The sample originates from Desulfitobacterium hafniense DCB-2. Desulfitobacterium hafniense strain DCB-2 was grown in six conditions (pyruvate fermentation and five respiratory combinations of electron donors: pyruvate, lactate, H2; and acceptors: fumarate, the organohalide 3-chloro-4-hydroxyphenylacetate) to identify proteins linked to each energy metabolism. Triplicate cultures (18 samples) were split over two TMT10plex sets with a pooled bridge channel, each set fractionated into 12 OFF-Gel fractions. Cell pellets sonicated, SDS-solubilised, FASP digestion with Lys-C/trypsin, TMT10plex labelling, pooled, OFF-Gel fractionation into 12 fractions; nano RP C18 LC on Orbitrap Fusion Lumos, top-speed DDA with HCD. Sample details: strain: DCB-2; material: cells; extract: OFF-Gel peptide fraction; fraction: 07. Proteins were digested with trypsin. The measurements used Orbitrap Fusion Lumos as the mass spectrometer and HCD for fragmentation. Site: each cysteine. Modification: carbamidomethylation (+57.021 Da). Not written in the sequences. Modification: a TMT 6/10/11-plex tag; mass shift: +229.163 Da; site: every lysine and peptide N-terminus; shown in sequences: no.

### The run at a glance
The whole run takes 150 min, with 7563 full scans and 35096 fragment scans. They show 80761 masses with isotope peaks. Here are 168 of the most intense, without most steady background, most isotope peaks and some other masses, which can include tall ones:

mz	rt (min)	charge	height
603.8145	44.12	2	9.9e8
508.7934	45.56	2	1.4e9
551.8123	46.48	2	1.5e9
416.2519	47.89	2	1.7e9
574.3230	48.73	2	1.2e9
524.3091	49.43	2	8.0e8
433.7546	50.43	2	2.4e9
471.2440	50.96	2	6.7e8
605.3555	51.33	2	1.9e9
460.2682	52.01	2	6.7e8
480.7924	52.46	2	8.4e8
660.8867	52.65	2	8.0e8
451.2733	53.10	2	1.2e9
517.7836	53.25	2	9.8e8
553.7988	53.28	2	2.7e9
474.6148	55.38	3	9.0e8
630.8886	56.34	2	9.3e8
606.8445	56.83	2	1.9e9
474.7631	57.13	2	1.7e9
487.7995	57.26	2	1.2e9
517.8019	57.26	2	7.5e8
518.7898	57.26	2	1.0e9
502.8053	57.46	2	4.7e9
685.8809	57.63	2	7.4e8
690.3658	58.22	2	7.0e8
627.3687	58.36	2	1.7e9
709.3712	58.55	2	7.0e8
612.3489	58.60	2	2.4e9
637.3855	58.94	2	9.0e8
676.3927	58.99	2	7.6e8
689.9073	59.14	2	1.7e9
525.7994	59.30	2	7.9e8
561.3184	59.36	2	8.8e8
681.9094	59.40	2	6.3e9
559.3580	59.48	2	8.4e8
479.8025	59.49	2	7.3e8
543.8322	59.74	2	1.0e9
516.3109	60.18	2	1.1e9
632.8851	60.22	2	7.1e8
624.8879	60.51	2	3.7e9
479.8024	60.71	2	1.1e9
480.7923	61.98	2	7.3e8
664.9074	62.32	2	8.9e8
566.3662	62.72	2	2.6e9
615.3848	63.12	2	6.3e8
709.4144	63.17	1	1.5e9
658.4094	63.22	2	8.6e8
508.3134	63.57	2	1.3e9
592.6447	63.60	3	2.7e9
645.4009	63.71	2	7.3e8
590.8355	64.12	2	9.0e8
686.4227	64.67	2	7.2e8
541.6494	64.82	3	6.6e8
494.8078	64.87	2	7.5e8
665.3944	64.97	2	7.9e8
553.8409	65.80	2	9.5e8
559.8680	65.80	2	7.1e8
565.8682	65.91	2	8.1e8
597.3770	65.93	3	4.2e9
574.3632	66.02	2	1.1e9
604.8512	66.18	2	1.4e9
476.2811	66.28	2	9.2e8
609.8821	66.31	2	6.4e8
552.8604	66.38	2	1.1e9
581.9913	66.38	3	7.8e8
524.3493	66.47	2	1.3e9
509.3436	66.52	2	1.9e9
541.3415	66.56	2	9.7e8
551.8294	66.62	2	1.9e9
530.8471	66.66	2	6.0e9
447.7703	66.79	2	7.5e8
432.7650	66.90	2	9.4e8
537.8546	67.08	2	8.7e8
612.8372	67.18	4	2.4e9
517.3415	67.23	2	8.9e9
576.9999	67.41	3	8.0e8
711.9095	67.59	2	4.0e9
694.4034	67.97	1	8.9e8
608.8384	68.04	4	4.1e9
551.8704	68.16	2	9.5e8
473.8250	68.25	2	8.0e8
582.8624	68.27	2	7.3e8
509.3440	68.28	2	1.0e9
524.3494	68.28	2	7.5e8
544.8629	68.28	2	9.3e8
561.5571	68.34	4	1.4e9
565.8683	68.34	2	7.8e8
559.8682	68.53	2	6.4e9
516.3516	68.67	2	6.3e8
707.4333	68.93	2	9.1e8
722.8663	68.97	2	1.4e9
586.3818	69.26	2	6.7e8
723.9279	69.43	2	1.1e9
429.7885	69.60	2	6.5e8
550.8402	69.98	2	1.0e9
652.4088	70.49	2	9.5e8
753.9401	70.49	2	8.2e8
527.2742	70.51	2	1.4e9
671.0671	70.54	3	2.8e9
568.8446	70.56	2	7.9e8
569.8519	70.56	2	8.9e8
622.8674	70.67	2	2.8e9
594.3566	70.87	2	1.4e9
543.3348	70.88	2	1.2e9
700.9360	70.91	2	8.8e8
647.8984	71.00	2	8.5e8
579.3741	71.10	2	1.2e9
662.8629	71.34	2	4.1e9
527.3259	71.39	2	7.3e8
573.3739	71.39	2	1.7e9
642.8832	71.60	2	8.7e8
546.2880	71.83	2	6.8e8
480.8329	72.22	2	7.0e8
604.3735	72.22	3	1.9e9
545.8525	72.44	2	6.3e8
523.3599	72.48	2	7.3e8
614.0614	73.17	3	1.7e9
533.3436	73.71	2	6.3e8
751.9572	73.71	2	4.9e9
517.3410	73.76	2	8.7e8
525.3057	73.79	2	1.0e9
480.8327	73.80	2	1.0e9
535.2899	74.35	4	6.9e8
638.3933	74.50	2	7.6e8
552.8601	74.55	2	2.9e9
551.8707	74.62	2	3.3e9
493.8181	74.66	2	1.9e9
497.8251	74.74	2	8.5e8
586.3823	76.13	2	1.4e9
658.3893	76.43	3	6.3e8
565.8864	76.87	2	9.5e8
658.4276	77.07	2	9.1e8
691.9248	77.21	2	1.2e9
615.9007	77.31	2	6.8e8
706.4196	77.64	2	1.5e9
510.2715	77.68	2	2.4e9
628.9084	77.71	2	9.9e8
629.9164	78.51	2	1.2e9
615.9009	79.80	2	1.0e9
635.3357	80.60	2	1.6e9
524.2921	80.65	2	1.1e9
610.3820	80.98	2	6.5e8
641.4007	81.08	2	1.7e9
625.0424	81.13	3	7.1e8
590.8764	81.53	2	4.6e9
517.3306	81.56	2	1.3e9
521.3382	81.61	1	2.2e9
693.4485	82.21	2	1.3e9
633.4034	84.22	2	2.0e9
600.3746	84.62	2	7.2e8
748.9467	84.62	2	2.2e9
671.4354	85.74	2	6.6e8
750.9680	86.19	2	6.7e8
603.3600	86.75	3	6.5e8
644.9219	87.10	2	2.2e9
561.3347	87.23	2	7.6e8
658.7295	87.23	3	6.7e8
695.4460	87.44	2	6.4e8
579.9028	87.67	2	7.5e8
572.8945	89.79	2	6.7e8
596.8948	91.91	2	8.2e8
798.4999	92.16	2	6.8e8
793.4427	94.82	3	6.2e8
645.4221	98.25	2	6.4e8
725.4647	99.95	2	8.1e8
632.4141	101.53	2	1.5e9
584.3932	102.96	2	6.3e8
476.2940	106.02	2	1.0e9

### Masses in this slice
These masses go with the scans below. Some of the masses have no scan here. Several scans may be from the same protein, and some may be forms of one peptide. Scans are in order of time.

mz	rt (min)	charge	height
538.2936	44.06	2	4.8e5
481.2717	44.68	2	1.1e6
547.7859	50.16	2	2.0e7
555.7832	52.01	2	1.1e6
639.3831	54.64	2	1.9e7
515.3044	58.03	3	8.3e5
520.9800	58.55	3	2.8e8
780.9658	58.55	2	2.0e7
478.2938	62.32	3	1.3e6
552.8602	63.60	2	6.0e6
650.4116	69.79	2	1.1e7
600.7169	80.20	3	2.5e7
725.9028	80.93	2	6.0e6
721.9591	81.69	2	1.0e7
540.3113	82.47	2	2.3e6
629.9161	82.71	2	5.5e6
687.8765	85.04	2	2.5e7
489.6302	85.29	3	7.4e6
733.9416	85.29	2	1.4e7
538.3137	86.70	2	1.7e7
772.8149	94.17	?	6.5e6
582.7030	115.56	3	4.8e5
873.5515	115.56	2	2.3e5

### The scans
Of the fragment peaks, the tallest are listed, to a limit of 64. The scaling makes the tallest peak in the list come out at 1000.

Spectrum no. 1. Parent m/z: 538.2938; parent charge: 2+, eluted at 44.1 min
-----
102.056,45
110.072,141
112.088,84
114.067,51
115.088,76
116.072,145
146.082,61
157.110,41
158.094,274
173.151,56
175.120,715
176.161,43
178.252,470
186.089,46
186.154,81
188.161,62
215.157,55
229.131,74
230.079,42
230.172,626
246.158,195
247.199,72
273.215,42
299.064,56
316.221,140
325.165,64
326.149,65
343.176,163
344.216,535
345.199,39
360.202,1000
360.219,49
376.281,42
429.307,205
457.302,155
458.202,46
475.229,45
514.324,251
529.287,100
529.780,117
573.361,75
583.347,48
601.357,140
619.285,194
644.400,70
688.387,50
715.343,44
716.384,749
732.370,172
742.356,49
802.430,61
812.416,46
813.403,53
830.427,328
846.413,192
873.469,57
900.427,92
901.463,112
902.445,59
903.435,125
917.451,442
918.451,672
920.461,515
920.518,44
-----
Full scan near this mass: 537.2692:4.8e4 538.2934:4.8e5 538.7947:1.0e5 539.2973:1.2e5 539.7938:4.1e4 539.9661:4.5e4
Annotation: y1 +R 175.120, y2 +A 246.158, y3 +N 360.202, y4 +D 475.229, y6 +GS 619.285, y7 +I 732.370, b1 +N 344.216, b2 +I 457.302, b3 +G 514.324, b4 +S 601.357, b5 +D 716.384, b6 +N 830.427, b7 +A 901.463, y1-18 157.110, y1-17 158.094, y2-17 229.131, y3-17 343.176, y4-17 458.202, y7-17 715.343, b4-18 583.347, b6-18 812.416, b6-17 813.403, a1 316.221, a2 429.307, a4 573.361, a5 688.387, a6 802.430, a7 873.469, parent-18^2 529.287, parent-17^2 529.780, int NA 186.089, int DN 230.079, immonium R-17 112.088, cleaved tag 230.172
Match: NIGSDNAR
How sure: very high
Other possibilities: n/a

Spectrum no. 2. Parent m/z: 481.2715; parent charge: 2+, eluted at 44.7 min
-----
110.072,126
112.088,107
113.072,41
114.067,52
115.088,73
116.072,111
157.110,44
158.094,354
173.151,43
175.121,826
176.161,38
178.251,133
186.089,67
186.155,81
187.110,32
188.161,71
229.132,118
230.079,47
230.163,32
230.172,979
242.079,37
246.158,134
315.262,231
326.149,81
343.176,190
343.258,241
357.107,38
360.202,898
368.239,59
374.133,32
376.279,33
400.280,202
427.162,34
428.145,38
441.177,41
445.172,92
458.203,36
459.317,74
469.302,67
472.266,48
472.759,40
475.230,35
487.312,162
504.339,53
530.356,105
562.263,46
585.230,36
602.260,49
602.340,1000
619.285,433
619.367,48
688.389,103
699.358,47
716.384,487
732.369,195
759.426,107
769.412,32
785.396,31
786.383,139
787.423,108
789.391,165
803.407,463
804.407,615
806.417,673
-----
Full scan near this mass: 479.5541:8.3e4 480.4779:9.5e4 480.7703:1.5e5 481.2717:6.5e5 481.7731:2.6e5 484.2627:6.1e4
Relative to scan 1, this peptide measures about 114.04 Da lighter. The peaks in common include that scan's y1, y2, y3, y4 and y6. Moved by the same mass: that scan's b2 to 343.258 (b1 here), b3 to 400.280 (b2 here), b4 to 487.312 (b3 here), b5 to 602.340 (b4 here), b6 to 716.384 (b5 here).
Annotation: y1 +R 175.121, y2 +A 246.158, y3 +N 360.202, y4 +D 475.230, y5 +S 562.263, y6 +G 619.285, b1 +I 343.258, b2 +G 400.280, b3 +S 487.312, b4 +D 602.340, b5 +N 716.384, b6 +A 787.423, y1-18 157.110, y1-17 158.094, y2-17 229.132, y3-17 343.176, y4-17 458.203, y6-17 602.260, b3-18 469.302, b5-17 699.358, b6-18 769.412, a1 315.262, a3 459.317, a5 688.389, a6 759.426, parent-18^2 472.266, parent-17^2 472.759, int NA 186.089, int DN 230.079, int GSDN 374.133, immonium R-17 112.088, cleaved tag 230.172
Match: IGSDNAR
How sure: very high
Other possibilities: n/a

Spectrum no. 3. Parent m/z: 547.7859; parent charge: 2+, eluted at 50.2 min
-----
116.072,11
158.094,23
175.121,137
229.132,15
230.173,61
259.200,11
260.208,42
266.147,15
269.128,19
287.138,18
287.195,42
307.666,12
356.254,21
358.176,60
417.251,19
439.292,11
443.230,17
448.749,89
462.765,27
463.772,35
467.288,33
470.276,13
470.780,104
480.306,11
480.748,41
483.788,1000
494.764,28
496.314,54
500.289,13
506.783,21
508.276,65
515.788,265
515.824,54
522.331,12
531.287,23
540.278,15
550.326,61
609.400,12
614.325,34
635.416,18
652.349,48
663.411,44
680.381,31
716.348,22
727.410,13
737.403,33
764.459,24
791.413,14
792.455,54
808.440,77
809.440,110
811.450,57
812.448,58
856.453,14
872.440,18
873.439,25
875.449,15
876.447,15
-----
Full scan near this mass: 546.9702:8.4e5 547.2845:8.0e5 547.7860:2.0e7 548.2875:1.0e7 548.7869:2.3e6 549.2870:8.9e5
Annotation: y1 +R 175.121, y3 +LE 417.251, b1 +G 287.195, b3 +PM[Oxidation] 531.287, b5 +M[Oxidation]L 791.413, y1-17 158.094, y2-17 287.138, y4-64 500.289, b3-64 467.288, b4-64 614.325, b5-64 727.410, b6-64 856.453, a1 259.200, a2 356.254, parent-64^2 515.788, cleaved tag 230.173
Match: GPM[Oxidation]M[Oxidation]LER
How sure: high
Other possibilities: n/a

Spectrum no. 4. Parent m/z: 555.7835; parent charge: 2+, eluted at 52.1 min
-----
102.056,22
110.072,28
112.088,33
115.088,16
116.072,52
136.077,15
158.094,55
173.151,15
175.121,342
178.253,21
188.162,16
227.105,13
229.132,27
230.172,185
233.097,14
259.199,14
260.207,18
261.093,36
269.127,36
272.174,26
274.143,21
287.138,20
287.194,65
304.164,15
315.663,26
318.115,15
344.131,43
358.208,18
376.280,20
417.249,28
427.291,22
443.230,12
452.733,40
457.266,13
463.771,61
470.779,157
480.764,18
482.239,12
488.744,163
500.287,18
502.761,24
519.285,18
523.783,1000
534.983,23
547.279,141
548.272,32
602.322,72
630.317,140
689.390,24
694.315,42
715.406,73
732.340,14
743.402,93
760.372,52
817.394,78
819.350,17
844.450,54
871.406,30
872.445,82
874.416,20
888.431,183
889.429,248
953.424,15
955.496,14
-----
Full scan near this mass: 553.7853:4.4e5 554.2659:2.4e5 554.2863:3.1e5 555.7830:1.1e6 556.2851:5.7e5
Compared with scan 3, this peptide measures about 16.00 Da heavier. Recurring here: that scan's b1, y1 and y3. Moved by the same mass: that scan's b3 to 547.279.
Annotation: y1 +R 175.121, y2 +E 304.164, y3 +L 417.249, b1 +G 287.194, b3 +PM[Dioxidation] 547.279, b4 +M[Oxidation] 694.315, y1-17 158.094, y2-17 287.138, y4-64 500.287, y6-64 760.372, b4-64 630.317, b5-64 743.402, b6-64 872.445, a1 259.199, a3 519.285, parent-64^2 523.783, immonium E 102.056, immonium R-17 112.088, cleaved tag 230.172
Match: GPM[Dioxidation]M[Oxidation]LER
How sure: high
Other possibilities: n/a

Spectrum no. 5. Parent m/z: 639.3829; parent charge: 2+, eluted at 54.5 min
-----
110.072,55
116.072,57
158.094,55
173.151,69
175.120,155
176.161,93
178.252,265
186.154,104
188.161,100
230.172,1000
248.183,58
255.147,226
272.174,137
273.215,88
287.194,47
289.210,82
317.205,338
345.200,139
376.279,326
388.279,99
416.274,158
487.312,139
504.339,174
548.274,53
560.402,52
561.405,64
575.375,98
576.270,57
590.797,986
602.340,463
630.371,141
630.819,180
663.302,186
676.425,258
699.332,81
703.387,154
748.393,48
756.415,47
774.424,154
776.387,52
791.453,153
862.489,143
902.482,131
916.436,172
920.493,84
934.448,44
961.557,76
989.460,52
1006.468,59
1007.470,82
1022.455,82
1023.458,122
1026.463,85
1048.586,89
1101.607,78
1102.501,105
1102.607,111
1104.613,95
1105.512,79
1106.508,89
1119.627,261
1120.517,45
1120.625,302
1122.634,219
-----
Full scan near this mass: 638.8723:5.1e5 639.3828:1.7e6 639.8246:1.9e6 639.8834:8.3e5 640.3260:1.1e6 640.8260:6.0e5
Annotation: y1 +K 376.279, y2 +Q 504.339, y3 +A 575.375, y4 +T 676.425, y5 +D 791.453, y6 +A 862.489, y7 +V 961.557, b1 +S 317.205, b2 +V 416.274, b3 +A 487.312, b4 +D 602.340, b5 +T 703.387, b6 +A 774.424, b7 +Q 902.482, b6-18 756.415, a1 289.210, a2 388.279, parent-18^2 630.371, cleaved tag 230.172
Match: SVADTAQK
How sure: very high
Other possibilities: n/a

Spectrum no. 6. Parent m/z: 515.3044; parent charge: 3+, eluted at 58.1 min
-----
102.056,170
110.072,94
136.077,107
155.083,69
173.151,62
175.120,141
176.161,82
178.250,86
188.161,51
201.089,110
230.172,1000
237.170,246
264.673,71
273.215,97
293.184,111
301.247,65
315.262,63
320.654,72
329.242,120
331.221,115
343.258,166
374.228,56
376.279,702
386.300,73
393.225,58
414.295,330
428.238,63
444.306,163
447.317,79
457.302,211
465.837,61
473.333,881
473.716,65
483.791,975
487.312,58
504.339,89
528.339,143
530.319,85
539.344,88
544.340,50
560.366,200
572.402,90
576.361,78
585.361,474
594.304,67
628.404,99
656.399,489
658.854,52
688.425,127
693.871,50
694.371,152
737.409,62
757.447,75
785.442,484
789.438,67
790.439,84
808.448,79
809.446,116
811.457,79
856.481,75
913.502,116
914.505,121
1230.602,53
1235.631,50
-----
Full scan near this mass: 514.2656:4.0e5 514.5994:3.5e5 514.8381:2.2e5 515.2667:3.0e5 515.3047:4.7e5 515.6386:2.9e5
Annotation: y1 +K 376.279, y2 +P 473.333, y2^2 237.170, y3 +S 560.366, y5 +GA 688.425, b1 +V 329.242, b2 +Q 457.302, b3 +A 528.339, b4 +G 585.361, b5 +A 656.399, b6 +E 785.442, b7 +A 856.481, b8 +G 913.502, a1 301.247, a5 628.404, a6 757.447, int AE 201.089, immonium E 102.056, cleaved tag 230.172, b8 M+1 914.505
Match: VQAGAEAGASPK
How sure: very high
Other possibilities: n/a

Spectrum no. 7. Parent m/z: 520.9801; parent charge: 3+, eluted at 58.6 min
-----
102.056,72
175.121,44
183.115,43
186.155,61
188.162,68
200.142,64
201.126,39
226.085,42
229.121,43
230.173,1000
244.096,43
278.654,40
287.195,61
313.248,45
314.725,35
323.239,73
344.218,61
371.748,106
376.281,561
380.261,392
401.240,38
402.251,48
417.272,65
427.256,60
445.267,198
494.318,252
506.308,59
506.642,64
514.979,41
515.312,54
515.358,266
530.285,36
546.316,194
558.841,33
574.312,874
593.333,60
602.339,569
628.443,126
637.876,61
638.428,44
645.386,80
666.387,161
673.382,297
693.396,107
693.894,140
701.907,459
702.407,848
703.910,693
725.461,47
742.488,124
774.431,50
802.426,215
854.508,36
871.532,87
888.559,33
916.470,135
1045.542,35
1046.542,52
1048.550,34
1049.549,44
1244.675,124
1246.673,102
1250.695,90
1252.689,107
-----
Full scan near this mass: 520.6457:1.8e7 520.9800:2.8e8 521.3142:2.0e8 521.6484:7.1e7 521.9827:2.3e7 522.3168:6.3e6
Annotation: y1 +K 376.281, y3^2 +LR 323.239, y4^2 +N 380.261, y5 +E 888.559, y6^2 +V 494.318, y7^2 +E 558.841, y9^2 +GT 637.876, b1 +G 287.195, b2 +G 344.218, b3 +T 445.267, b4 +E 574.312, b5 +V 673.382, b6 +E 802.426, b7 +N 916.470, b9^2 +LR 593.333, y2-17 515.358, y3-17 628.443, y3-17^2 314.725, y4-17 742.488, y4-17^2 371.748, y5-17 871.532, b3-18 427.256, a3 417.272, a4 546.316, a5 645.386, a6 774.431, parent-18^3 514.979, parent-17^3 515.312, int EV-28 201.126, int EN-18 226.085, int EV 229.121, int EN 244.096, immonium E 102.056, cleaved tag 230.173
Match: GGTEVENLRK
How sure: very high
Other possibilities: n/a

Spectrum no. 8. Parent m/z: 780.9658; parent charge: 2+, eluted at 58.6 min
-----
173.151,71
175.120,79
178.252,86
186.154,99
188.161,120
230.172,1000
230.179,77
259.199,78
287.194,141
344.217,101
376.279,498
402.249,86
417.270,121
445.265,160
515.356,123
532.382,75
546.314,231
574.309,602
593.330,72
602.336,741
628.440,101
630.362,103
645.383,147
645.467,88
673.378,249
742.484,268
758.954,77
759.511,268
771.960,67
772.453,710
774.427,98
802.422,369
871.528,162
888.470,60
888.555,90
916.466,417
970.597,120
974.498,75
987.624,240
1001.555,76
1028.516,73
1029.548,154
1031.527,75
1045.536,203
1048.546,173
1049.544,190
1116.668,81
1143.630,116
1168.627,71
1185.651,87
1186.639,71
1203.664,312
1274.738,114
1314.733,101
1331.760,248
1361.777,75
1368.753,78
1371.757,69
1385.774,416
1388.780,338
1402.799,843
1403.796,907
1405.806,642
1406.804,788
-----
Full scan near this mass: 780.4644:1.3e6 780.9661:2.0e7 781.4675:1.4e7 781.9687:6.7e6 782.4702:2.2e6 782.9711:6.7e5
Same neutral mass as scan 7, at another charge and at about the same time. Recurring here: that scan's b3, b4, b5, b6, b7, b9^2, y1 and y5.
Annotation: y1 +K 376.279, y2 +R 532.382, y3 +L 645.467, y4 +N 759.511, y5 +E 888.555, y6 +V 987.624, y7 +E 1116.668, y9 +GT 1274.738, b1 +G 287.194, b2 +G 344.217, b3 +T 445.265, b4 +E 574.309, b5 +V 673.378, b6 +E 802.422, b7 +N 916.466, b8 +L 1029.548, b9 +R 1185.651, b9^2 593.330, y2-17 515.356, y3-17 628.440, y4-17 742.484, y5-17 871.528, y6-17 970.597, b9-17 1168.627, a1 259.199, a3 417.270, a4 546.314, a5 645.383, a6 774.427, a7 888.470, a8 1001.555, parent-18^2 771.960, parent-17^2 772.453, cleaved tag 230.172
Match: GGTEVENLRK
How sure: very high
Other possibilities: n/a

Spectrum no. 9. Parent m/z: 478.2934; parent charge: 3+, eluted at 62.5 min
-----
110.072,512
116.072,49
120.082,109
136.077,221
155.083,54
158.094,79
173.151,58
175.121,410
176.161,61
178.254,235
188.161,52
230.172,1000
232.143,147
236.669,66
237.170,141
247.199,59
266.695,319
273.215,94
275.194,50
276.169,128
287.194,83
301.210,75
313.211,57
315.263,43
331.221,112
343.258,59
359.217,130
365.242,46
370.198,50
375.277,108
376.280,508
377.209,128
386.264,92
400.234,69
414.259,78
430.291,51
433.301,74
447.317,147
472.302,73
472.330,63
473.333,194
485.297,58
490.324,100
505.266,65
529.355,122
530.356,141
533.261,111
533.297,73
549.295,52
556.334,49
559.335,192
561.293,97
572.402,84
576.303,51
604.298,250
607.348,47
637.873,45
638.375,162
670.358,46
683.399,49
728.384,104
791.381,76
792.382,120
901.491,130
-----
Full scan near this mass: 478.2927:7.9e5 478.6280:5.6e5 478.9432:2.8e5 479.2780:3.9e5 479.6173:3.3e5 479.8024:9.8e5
Annotation: y1 +R 175.121, y2^2 +K 266.695, b1 +E 359.217, b2 +L 472.302, b3 +S 559.335, b6 +IND 901.491, y1-17 158.094, a1 331.221, cleaved tag 230.172
Match: ELSINDKR
How sure: moderate
Other possibilities: n/a

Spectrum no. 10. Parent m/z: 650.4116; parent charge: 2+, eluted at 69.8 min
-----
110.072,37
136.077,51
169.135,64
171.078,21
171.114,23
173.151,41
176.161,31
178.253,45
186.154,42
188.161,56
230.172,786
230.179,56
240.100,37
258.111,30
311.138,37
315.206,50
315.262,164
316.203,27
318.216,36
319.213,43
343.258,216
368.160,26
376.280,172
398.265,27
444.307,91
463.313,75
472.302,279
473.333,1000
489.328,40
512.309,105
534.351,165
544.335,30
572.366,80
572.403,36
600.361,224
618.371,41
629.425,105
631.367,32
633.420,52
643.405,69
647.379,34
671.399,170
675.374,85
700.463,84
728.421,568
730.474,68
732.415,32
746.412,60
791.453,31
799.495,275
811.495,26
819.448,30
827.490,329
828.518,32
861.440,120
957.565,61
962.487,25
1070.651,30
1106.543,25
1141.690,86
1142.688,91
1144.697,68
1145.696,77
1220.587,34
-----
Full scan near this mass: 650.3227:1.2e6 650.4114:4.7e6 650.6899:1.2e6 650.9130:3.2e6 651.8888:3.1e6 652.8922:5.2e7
Annotation: y1 +K 376.280, y2 +P 473.333, y3 +V 572.403, y4 +G 629.425, y5 +A 700.463, y6 +Q 828.518, y7 +Q[Deamidated] 957.565, b1 +L 343.258, b2 +Q[Deamidated] 472.302, b3 +Q 600.361, b4 +A 671.399, b5 +G 728.421, b6 +V 827.490, y6-17 811.495, a1 315.262, a2 444.307, a3 572.366, a4 643.405, a6 799.495, int Q[Deamidated]Q 258.111, cleaved tag 230.172
Match: LQ[Deamidated]QAGVPK
How sure: very high
Other possibilities: n/a

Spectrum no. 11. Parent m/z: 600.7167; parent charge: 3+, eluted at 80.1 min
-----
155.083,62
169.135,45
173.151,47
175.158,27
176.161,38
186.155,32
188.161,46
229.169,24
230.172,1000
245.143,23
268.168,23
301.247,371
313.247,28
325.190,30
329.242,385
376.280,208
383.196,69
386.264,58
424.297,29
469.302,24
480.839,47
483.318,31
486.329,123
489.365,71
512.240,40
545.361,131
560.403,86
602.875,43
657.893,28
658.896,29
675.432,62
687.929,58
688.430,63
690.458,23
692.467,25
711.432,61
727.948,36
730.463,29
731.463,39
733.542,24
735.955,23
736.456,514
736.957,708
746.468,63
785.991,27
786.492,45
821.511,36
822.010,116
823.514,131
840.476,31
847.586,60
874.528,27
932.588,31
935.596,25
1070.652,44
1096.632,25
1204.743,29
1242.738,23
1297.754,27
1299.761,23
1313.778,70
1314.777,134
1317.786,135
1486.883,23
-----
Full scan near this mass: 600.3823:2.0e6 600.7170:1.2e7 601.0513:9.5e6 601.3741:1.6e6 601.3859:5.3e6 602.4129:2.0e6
Annotation: y1 +K 376.280, y2 +K 733.542, y3 +N 847.586, y3^2 424.297, y4^2 +I 480.839, y5^2 +E 545.361, y6 +D 1204.743, y6^2 602.875, y8^2 +GI 687.929, y9^2 +P 736.456, b1 +V 329.242, b3 +PG 483.318, b5 +ID 711.432, b6 +E 840.476, y9-17^2 727.948, a1 301.247, int PGI 268.168, int PGID 383.196, int PGIDE 512.240, cleaved tag 230.172, y8^2 M+1 688.430, y9^2 M+1 736.957
Match: VPGIDEINKK
How sure: very high
Other possibilities: n/a

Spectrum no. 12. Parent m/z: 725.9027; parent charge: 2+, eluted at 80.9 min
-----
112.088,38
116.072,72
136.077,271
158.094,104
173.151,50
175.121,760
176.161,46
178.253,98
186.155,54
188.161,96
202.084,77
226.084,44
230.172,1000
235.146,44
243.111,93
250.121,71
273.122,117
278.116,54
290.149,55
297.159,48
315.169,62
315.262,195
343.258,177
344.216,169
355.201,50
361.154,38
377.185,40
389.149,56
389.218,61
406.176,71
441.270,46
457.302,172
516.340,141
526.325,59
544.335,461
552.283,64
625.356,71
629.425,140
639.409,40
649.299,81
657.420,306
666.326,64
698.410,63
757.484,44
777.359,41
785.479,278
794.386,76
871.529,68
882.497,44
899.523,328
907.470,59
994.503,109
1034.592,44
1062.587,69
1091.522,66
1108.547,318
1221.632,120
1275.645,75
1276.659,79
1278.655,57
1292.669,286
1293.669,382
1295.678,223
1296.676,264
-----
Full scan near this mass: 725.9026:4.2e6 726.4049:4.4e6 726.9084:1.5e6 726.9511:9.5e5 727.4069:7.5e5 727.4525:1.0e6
Annotation: y1 +R 175.121, y2 +D 290.149, y3 +V 389.218, y4 +Y 552.283, y5 +N 666.326, y6 +Q 794.386, y7 +I 907.470, y8 +S 994.503, y9 +N 1108.547, b1 +I 343.258, b2 +N 457.302, b3 +S 544.335, b4 +I 657.420, b5 +Q 785.479, b6 +N 899.523, b7 +Y 1062.587, y1-17 158.094, y2-17 273.122, y5-17 649.299, y6-17 777.359, y9-17 1091.522, b3-18 526.325, b4-18 639.409, b6-17 882.497, a1 315.262, a3 516.340, a4 629.425, a5 757.484, a6 871.529, a7 1034.592, int NS 202.084, int QN 243.111, int NY-28 250.121, int NY 278.116, int NSI-18 297.159, int NSI 315.169, int NYV 377.185, int QNY 406.176, immonium R-17 112.088, immonium Y 136.077, cleaved tag 230.172
Match: INSIQNYVDR
How sure: very high
Other possibilities: n/a

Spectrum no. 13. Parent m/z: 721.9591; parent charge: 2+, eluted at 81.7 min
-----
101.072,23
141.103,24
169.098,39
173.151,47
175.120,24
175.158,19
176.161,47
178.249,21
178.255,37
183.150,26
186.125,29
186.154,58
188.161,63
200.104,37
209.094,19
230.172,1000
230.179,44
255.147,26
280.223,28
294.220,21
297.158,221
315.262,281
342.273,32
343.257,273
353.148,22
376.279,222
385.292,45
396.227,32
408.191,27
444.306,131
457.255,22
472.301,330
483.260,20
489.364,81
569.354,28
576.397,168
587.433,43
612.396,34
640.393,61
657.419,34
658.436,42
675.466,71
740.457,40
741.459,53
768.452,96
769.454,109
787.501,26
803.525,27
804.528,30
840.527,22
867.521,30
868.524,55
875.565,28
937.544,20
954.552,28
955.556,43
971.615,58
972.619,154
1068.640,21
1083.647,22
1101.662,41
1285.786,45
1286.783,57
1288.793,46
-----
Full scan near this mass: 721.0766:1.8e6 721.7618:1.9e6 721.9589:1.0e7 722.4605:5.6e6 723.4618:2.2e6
Annotation: y1 +K 376.279, y2 +I 489.364, y3 +S 576.397, y4 +V 675.466, y5 +Q 803.525, y7 +PA 971.615, b1 +I 343.257, b2 +E 472.301, b3 +P 569.354, b4 +A 640.393, b5 +Q 768.452, b6 +V 867.521, b7 +S 954.552, y4-17 658.436, a1 315.262, a2 444.306, a4 612.396, a5 740.457, int PAQ 297.158, int PAQV 396.227, int PAQVS 483.260, immonium Q 101.072, cleaved tag 230.172
Match: IEPAQVSIK
How sure: very high
Other possibilities: n/a

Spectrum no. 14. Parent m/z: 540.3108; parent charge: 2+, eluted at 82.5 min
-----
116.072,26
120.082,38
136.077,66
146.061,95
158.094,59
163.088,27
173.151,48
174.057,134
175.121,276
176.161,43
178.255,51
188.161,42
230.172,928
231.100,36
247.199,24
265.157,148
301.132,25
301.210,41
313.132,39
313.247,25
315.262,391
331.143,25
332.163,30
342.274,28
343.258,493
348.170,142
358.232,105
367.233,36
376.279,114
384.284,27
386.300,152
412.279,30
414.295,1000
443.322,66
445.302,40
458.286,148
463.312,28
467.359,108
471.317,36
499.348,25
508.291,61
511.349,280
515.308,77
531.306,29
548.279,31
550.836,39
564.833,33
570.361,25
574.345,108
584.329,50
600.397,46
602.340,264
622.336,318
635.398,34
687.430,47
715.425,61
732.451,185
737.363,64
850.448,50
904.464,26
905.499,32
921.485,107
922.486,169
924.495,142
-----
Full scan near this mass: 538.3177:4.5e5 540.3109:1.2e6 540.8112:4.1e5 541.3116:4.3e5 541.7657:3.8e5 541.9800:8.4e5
Annotation: y1 +R 175.121, y5 622.336, y6 +D 737.363, b1 +L 343.258, b2 +D 458.286, b3 +G 515.308, b4 +S 602.340, b5 +L 715.425, b6 +W[Trp->Kynurenin] 905.499, y1-17 158.094, y2-17 348.170, b4-18 584.329, a1 315.262, a4 574.345, a5 687.430, parent-18^2 531.306, cleaved tag 230.172
Match: LDGSLW[Trp->Kynurenin]R
How sure: high
Other possibilities: n/a

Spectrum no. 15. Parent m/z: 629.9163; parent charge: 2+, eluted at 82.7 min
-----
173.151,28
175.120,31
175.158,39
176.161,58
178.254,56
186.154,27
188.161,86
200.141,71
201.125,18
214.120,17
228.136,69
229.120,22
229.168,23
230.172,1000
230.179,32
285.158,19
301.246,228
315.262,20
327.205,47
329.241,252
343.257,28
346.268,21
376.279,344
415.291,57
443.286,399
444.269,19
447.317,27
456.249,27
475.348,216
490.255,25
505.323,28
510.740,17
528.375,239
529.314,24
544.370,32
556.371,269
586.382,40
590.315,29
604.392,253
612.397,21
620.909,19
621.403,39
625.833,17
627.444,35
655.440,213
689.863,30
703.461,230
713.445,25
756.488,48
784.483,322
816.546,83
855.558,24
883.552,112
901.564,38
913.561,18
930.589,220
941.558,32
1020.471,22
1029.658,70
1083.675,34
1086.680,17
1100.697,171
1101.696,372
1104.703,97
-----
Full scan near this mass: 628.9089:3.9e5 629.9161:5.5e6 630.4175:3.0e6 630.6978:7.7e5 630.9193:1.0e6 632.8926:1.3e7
Annotation: y1 +K 376.279, y2 +V 475.348, y3 +E 604.392, y4 +V 703.461, y5 +I 816.546, y6 +N 930.589, b1 +V 329.241, b2 +N 443.286, b3 +I 556.371, b4 +V 655.440, b5 +E 784.483, b6 +V 883.552, y3-18 586.382, y6-17 913.561, a1 301.246, a2 415.291, a3 528.375, a4 627.444, a5 756.488, a6 855.558, parent-18^2 620.909, parent-17^2 621.403, int NI-28 200.141, int VE-28 201.125, int NI 228.136, int VE 229.120, int NIV 327.205, int NIVE 456.249, cleaved tag 230.172
Match: VNIVEVK
How sure: very high
Other possibilities: n/a

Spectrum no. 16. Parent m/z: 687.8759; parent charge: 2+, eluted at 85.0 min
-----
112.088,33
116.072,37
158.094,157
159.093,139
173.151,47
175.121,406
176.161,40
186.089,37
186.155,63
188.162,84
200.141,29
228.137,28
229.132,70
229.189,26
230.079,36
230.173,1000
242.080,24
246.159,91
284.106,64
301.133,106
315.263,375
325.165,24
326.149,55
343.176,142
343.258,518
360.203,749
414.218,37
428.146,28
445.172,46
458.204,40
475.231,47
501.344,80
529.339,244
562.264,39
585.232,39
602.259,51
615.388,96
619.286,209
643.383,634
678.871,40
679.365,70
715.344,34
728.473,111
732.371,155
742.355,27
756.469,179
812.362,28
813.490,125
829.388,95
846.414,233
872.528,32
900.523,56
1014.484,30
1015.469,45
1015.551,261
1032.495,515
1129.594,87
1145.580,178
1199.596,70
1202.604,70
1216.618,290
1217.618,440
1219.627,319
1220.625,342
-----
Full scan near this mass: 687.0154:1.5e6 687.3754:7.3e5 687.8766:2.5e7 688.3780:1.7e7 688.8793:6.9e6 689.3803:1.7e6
Relative to scan 1, the neutral mass is about 299.16 Da heavier. Recurring here: scan 1's y1, y2, y3, y4, y6 and y7. Moved by the same mass: that scan's b1 to 643.383 (b3 here), b2 to 756.469 (b4 here), b3 to 813.490 (b5 here), b4 to 900.523 (b6 here), b5 to 1015.551 (b7 here).
Annotation: y1 +R 175.121, y2 +A 246.159, y3 +N 360.203, y4 +D 475.231, y5 +S 562.264, y6 +G 619.286, y7 +I 732.371, y8 +N 846.414, y9 +W 1032.495, b1 +L 343.258, b2 +W 529.339, b3 +N 643.383, b4 +I 756.469, b5 +G 813.490, b6 +S 900.523, b7 +D 1015.551, b8 +N 1129.594, y1-17 158.094, y2-17 229.132, y3-17 343.176, y4-17 458.204, y6-17 602.259, y7-17 715.344, y8-17 829.388, y9-18 1014.484, y9-17 1015.469, a1 315.263, a2 501.344, a3 615.388, a4 728.473, a6 872.528, parent-18^2 678.871, parent-17^2 679.365, int NA 186.089, int NI-28 200.141, int NI 228.137, int DN 230.079, int WN 301.133, int WNI 414.218, immonium R-17 112.088, immonium W 159.093, cleaved tag 230.173
Match: LWNIGSDNAR
How sure: very high
Other possibilities: n/a

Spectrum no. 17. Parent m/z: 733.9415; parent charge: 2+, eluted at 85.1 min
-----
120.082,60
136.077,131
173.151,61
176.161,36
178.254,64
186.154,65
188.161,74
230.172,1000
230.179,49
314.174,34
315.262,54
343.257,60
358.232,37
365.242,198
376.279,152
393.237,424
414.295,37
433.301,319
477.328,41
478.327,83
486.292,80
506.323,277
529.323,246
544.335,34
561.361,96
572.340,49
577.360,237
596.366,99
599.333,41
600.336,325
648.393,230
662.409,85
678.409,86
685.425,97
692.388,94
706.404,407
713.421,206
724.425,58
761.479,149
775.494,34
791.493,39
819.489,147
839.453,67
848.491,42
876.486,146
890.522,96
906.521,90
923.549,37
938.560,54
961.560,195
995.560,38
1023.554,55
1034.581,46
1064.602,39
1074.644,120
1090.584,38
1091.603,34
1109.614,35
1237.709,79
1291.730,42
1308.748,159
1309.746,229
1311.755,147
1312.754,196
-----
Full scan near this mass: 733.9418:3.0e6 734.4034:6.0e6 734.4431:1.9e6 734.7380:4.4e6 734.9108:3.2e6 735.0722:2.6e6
Annotation: y1 +K 376.279, y2 +G 433.301, y3 +Q 561.361, y4 +S 648.393, y5 +L 761.479, y6 +E 890.522, y7 +A 961.560, y8 +L 1074.644, b1 +Y 393.237, b2 +L 506.323, b3 +A 577.360, b4 +E 706.404, b5 +L 819.489, b6 +S 906.521, b7 +Q 1034.581, b8 +G 1091.603, y3-17 544.335, a1 365.242, a2 478.327, a4 678.409, a5 791.493, int LAE 314.174, immonium Y 136.077, cleaved tag 230.172
Match: YLAELSQGK
How sure: very high
Other possibilities: n/a

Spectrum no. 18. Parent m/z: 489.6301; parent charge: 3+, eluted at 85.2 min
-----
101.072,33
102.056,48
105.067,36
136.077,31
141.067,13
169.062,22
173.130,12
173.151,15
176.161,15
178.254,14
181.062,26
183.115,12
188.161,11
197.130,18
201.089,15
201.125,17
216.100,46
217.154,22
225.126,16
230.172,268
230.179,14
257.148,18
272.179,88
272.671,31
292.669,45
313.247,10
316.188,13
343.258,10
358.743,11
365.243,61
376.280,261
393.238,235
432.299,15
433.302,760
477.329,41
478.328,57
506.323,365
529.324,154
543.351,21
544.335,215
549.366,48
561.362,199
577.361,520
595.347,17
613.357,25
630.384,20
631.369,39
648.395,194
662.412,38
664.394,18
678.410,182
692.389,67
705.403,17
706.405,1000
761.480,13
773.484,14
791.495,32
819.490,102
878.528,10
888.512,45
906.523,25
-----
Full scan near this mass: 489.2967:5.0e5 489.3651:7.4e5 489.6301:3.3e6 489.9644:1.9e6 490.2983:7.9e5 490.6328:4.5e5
Same neutral mass as scan 17, in a different charge state and at about the same time. Shared peaks include that scan's b4, b5, b6, y1, y2, y3, y4 and y5.
Annotation: y1 +K 376.280, y2 +G 433.302, y2^2 217.154, y3 +Q 561.362, y4 +S 648.395, y5 +L 761.480, b1 +Y 393.238, b2 +L 506.323, b3 +A 577.361, b4 +E 706.405, b5 +L 819.490, b6 +S 906.523, y3-18 543.351, y3-17 544.335, y3-17^2 272.671, y4-18 630.384, y4-17 631.369, y4-17^2 316.188, b6-18 888.512, a1 365.243, a2 478.328, a3 549.366, a4 678.410, a5 791.495, a6 878.528, int LS-28 173.130, int LS-18 183.115, int AE 201.089, int LS 201.125, int SQ 216.100, immonium Q 101.072, immonium E 102.056, immonium Y 136.077, cleaved tag 230.172
Match: YLAELSQGK
How sure: very high
Other possibilities: n/a

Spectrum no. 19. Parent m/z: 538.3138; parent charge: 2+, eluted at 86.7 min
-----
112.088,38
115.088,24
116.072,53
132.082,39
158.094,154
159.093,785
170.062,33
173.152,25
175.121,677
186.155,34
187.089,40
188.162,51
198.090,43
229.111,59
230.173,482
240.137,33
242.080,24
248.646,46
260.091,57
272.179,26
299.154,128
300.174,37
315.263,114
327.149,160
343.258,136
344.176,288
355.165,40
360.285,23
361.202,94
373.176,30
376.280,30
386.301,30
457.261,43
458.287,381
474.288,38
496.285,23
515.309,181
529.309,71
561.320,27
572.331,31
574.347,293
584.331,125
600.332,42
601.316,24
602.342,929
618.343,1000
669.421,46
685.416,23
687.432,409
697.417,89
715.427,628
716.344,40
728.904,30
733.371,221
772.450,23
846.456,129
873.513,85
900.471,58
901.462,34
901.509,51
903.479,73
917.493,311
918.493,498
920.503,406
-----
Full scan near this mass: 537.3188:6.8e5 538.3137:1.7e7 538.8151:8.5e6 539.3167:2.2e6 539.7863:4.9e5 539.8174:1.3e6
Against scan 14, the neutral mass is about 3.99 Da lighter. Shared peaks include scan 14's b1, b2, b3, b4, b5 and y1. Moved by the same mass: that scan's b6 to 901.509, y5 to 618.343, y6 to 733.371.
Annotation: y1 +R 175.121, y2 +W 361.202, y3 +L 474.288, y4 +S 561.320, y5 +G 618.343, y6 +D 733.371, b1 +L 343.258, b2 +D 458.287, b3 +G 515.309, b4 +S 602.342, b5 +L 715.427, b6 +W 901.509, y1-17 158.094, y2-17 344.176, y3-17 457.261, y5-18 600.332, y5-17 601.316, y6-17 716.344, b4-18 584.331, b5-18 697.417, a1 315.263, a4 574.347, a5 687.432, a6 873.513, parent-18^2 529.309, int DGS-18 242.080, int DGS 260.091, int LW-28 272.179, int LW 300.174, int DGSL 373.176, immonium R-17 112.088, immonium W 159.093, cleaved tag 230.173
Match: LDGSLWR
How sure: very high
Other possibilities: n/a

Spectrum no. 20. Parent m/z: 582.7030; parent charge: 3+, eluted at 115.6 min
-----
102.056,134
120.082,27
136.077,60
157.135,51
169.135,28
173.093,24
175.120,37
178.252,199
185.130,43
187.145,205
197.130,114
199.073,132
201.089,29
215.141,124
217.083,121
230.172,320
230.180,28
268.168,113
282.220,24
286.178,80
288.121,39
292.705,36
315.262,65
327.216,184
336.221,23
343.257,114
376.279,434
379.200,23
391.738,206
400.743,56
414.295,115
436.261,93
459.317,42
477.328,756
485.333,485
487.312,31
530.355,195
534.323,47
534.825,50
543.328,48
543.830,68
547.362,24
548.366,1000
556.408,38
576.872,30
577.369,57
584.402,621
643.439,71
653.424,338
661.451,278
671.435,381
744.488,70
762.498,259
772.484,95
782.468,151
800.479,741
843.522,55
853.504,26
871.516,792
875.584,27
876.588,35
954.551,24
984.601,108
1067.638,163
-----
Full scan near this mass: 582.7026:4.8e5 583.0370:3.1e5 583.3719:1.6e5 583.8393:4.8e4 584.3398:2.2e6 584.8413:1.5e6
Annotation: y1 +K 376.279, y2 +T 477.328, y3 +A 548.366, y4 +L 661.451, y5 +T 762.498, y6 +L 875.584, b1 +I 343.257, b2 +A 414.295, b3 +A 485.333, b4 +V 584.402, b5 +S 671.435, b6 +E 800.479, b7 +A 871.516, b8 +L 984.601, y2-18 459.317, y3-18 530.355, y4-18 643.439, y5-18 744.488, b5-18 653.424, b6-18 782.468, b7-18 853.504, b9-18 1067.638, a1 315.262, a4 556.408, a6 772.484, a7 843.522, int AL-28 157.135, int AT 173.093, int AL 185.130, int LT-28 187.145, int LT-18 197.130, int SE-18 199.073, int EA 201.089, int LT 215.141, int SE 217.083, int ALT-18 268.168, int ALT 286.178, int SEA 288.121, immonium E 102.056, cleaved tag 230.172
Match: IAAVSEALTLATK
How sure: very high
Other possibilities: n/a

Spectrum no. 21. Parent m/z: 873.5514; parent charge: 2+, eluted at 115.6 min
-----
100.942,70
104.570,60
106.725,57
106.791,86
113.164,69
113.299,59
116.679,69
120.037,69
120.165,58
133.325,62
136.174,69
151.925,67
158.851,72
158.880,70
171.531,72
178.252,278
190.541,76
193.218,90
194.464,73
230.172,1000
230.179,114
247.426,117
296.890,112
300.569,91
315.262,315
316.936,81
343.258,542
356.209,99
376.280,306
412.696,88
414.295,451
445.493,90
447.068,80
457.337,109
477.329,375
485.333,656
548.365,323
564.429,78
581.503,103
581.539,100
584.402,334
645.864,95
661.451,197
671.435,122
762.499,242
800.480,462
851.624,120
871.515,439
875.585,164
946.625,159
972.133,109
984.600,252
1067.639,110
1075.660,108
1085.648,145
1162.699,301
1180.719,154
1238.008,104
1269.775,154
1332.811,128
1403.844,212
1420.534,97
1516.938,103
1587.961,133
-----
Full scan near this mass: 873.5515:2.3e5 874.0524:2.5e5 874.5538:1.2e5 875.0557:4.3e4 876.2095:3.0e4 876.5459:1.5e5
Same neutral mass as scan 20, at another charge and at about the same time. Shared peaks include scan 20's b7, b8, y1, y2, y3, y4, y5 and y6.
Annotation: y1 +K 376.280, y2 +T 477.329, y3 +A 548.365, y4 +L 661.451, y5 +T 762.499, y6 +L 875.585, y7 +A 946.625, y8 +E 1075.660, y9 +S 1162.699, y11 +AV 1332.811, y12 +A 1403.844, b1 +I 343.258, b2 +A 414.295, b3 +A 485.333, b4 +V 584.402, b5 +S 671.435, b6 +E 800.480, b7 +A 871.515, b8 +L 984.600, b9 +T 1085.648, b11 +LA 1269.775, b9-18 1067.639, b10-18 1180.719, a1 315.262, a3 457.337, cleaved tag 230.172
Match: IAAVSEALTLATK
How sure: very high
Other possibilities: n/a

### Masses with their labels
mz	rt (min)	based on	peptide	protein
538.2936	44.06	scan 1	NIGSDNAR	FAD:protein FMN transferase (B8FP31)
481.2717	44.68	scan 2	IGSDNAR	FAD:protein FMN transferase (B8FP31)
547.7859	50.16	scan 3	GPM[Oxidation]M[Oxidation]LER	2-hydroxy-3-oxopropionate reductase (B8G116)
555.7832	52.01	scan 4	GPM[Dioxidation]M[Oxidation]LER	2-hydroxy-3-oxopropionate reductase (B8G116)
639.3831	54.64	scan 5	SVADTAQK	Metal dependent phosphohydrolase (B8FVJ5)
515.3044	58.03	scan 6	VQAGAEAGASPK	2-hydroxy-3-oxopropionate reductase (B8G116)
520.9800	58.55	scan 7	GGTEVENLRK	rpsC
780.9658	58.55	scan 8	GGTEVENLRK	rpsC
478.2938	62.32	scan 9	ELSINDKR (uncertain)	speD, if the peptide is right
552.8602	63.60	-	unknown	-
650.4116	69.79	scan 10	LQ[Deamidated]QAGVPK	rpsC
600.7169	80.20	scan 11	VPGIDEINKK	FAD:protein FMN transferase (B8FP31)
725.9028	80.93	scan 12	INSIQNYVDR	speD
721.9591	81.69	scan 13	IEPAQVSIK	Metal dependent phosphohydrolase (B8FVJ5)
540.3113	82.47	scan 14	LDGSLW[Trp->Kynurenin]R	FAD:protein FMN transferase (B8FP31)
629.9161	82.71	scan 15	VNIVEVK	rpsC
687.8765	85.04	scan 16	LWNIGSDNAR	FAD:protein FMN transferase (B8FP31)
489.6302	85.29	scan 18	YLAELSQGK	FAD:protein FMN transferase (B8FP31)
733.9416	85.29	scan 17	YLAELSQGK	FAD:protein FMN transferase (B8FP31)
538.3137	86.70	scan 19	LDGSLWR	FAD:protein FMN transferase (B8FP31)
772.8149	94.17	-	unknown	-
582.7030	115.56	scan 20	IAAVSEALTLATK	2-hydroxy-3-oxopropionate reductase (B8G116)
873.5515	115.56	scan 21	IAAVSEALTLATK	2-hydroxy-3-oxopropionate reductase (B8G116)

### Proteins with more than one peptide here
- Scans 1, 2, 11, 14, 16, 17, 18 and 19: 6 peptides of FAD:protein FMN transferase (Dhaf_1504, B8FP31). These scans cover residues 119-127, 138-157 and 225-231 of its 366 residues.
- Scans 3, 4, 6, 20 and 21: 3 peptides of 2-hydroxy-3-oxopropionate reductase (Dhaf_1173, B8G116). These scans cover residues 40-51, 181-193 and 219-225 of its 296 residues.
- Scans 5 and 13: 2 peptides of Metal dependent phosphohydrolase (Dhaf_4392, B8FVJ5). These scans cover residues 129-137 and 251-258 of its 407 residues.
- Scans 7, 8, 10 and 15: 3 peptides of Small ribosomal subunit protein uS3 (rpsC, B8G1X2). These scans cover residues 46-53, 79-88 and 100-106 of its 219 residues.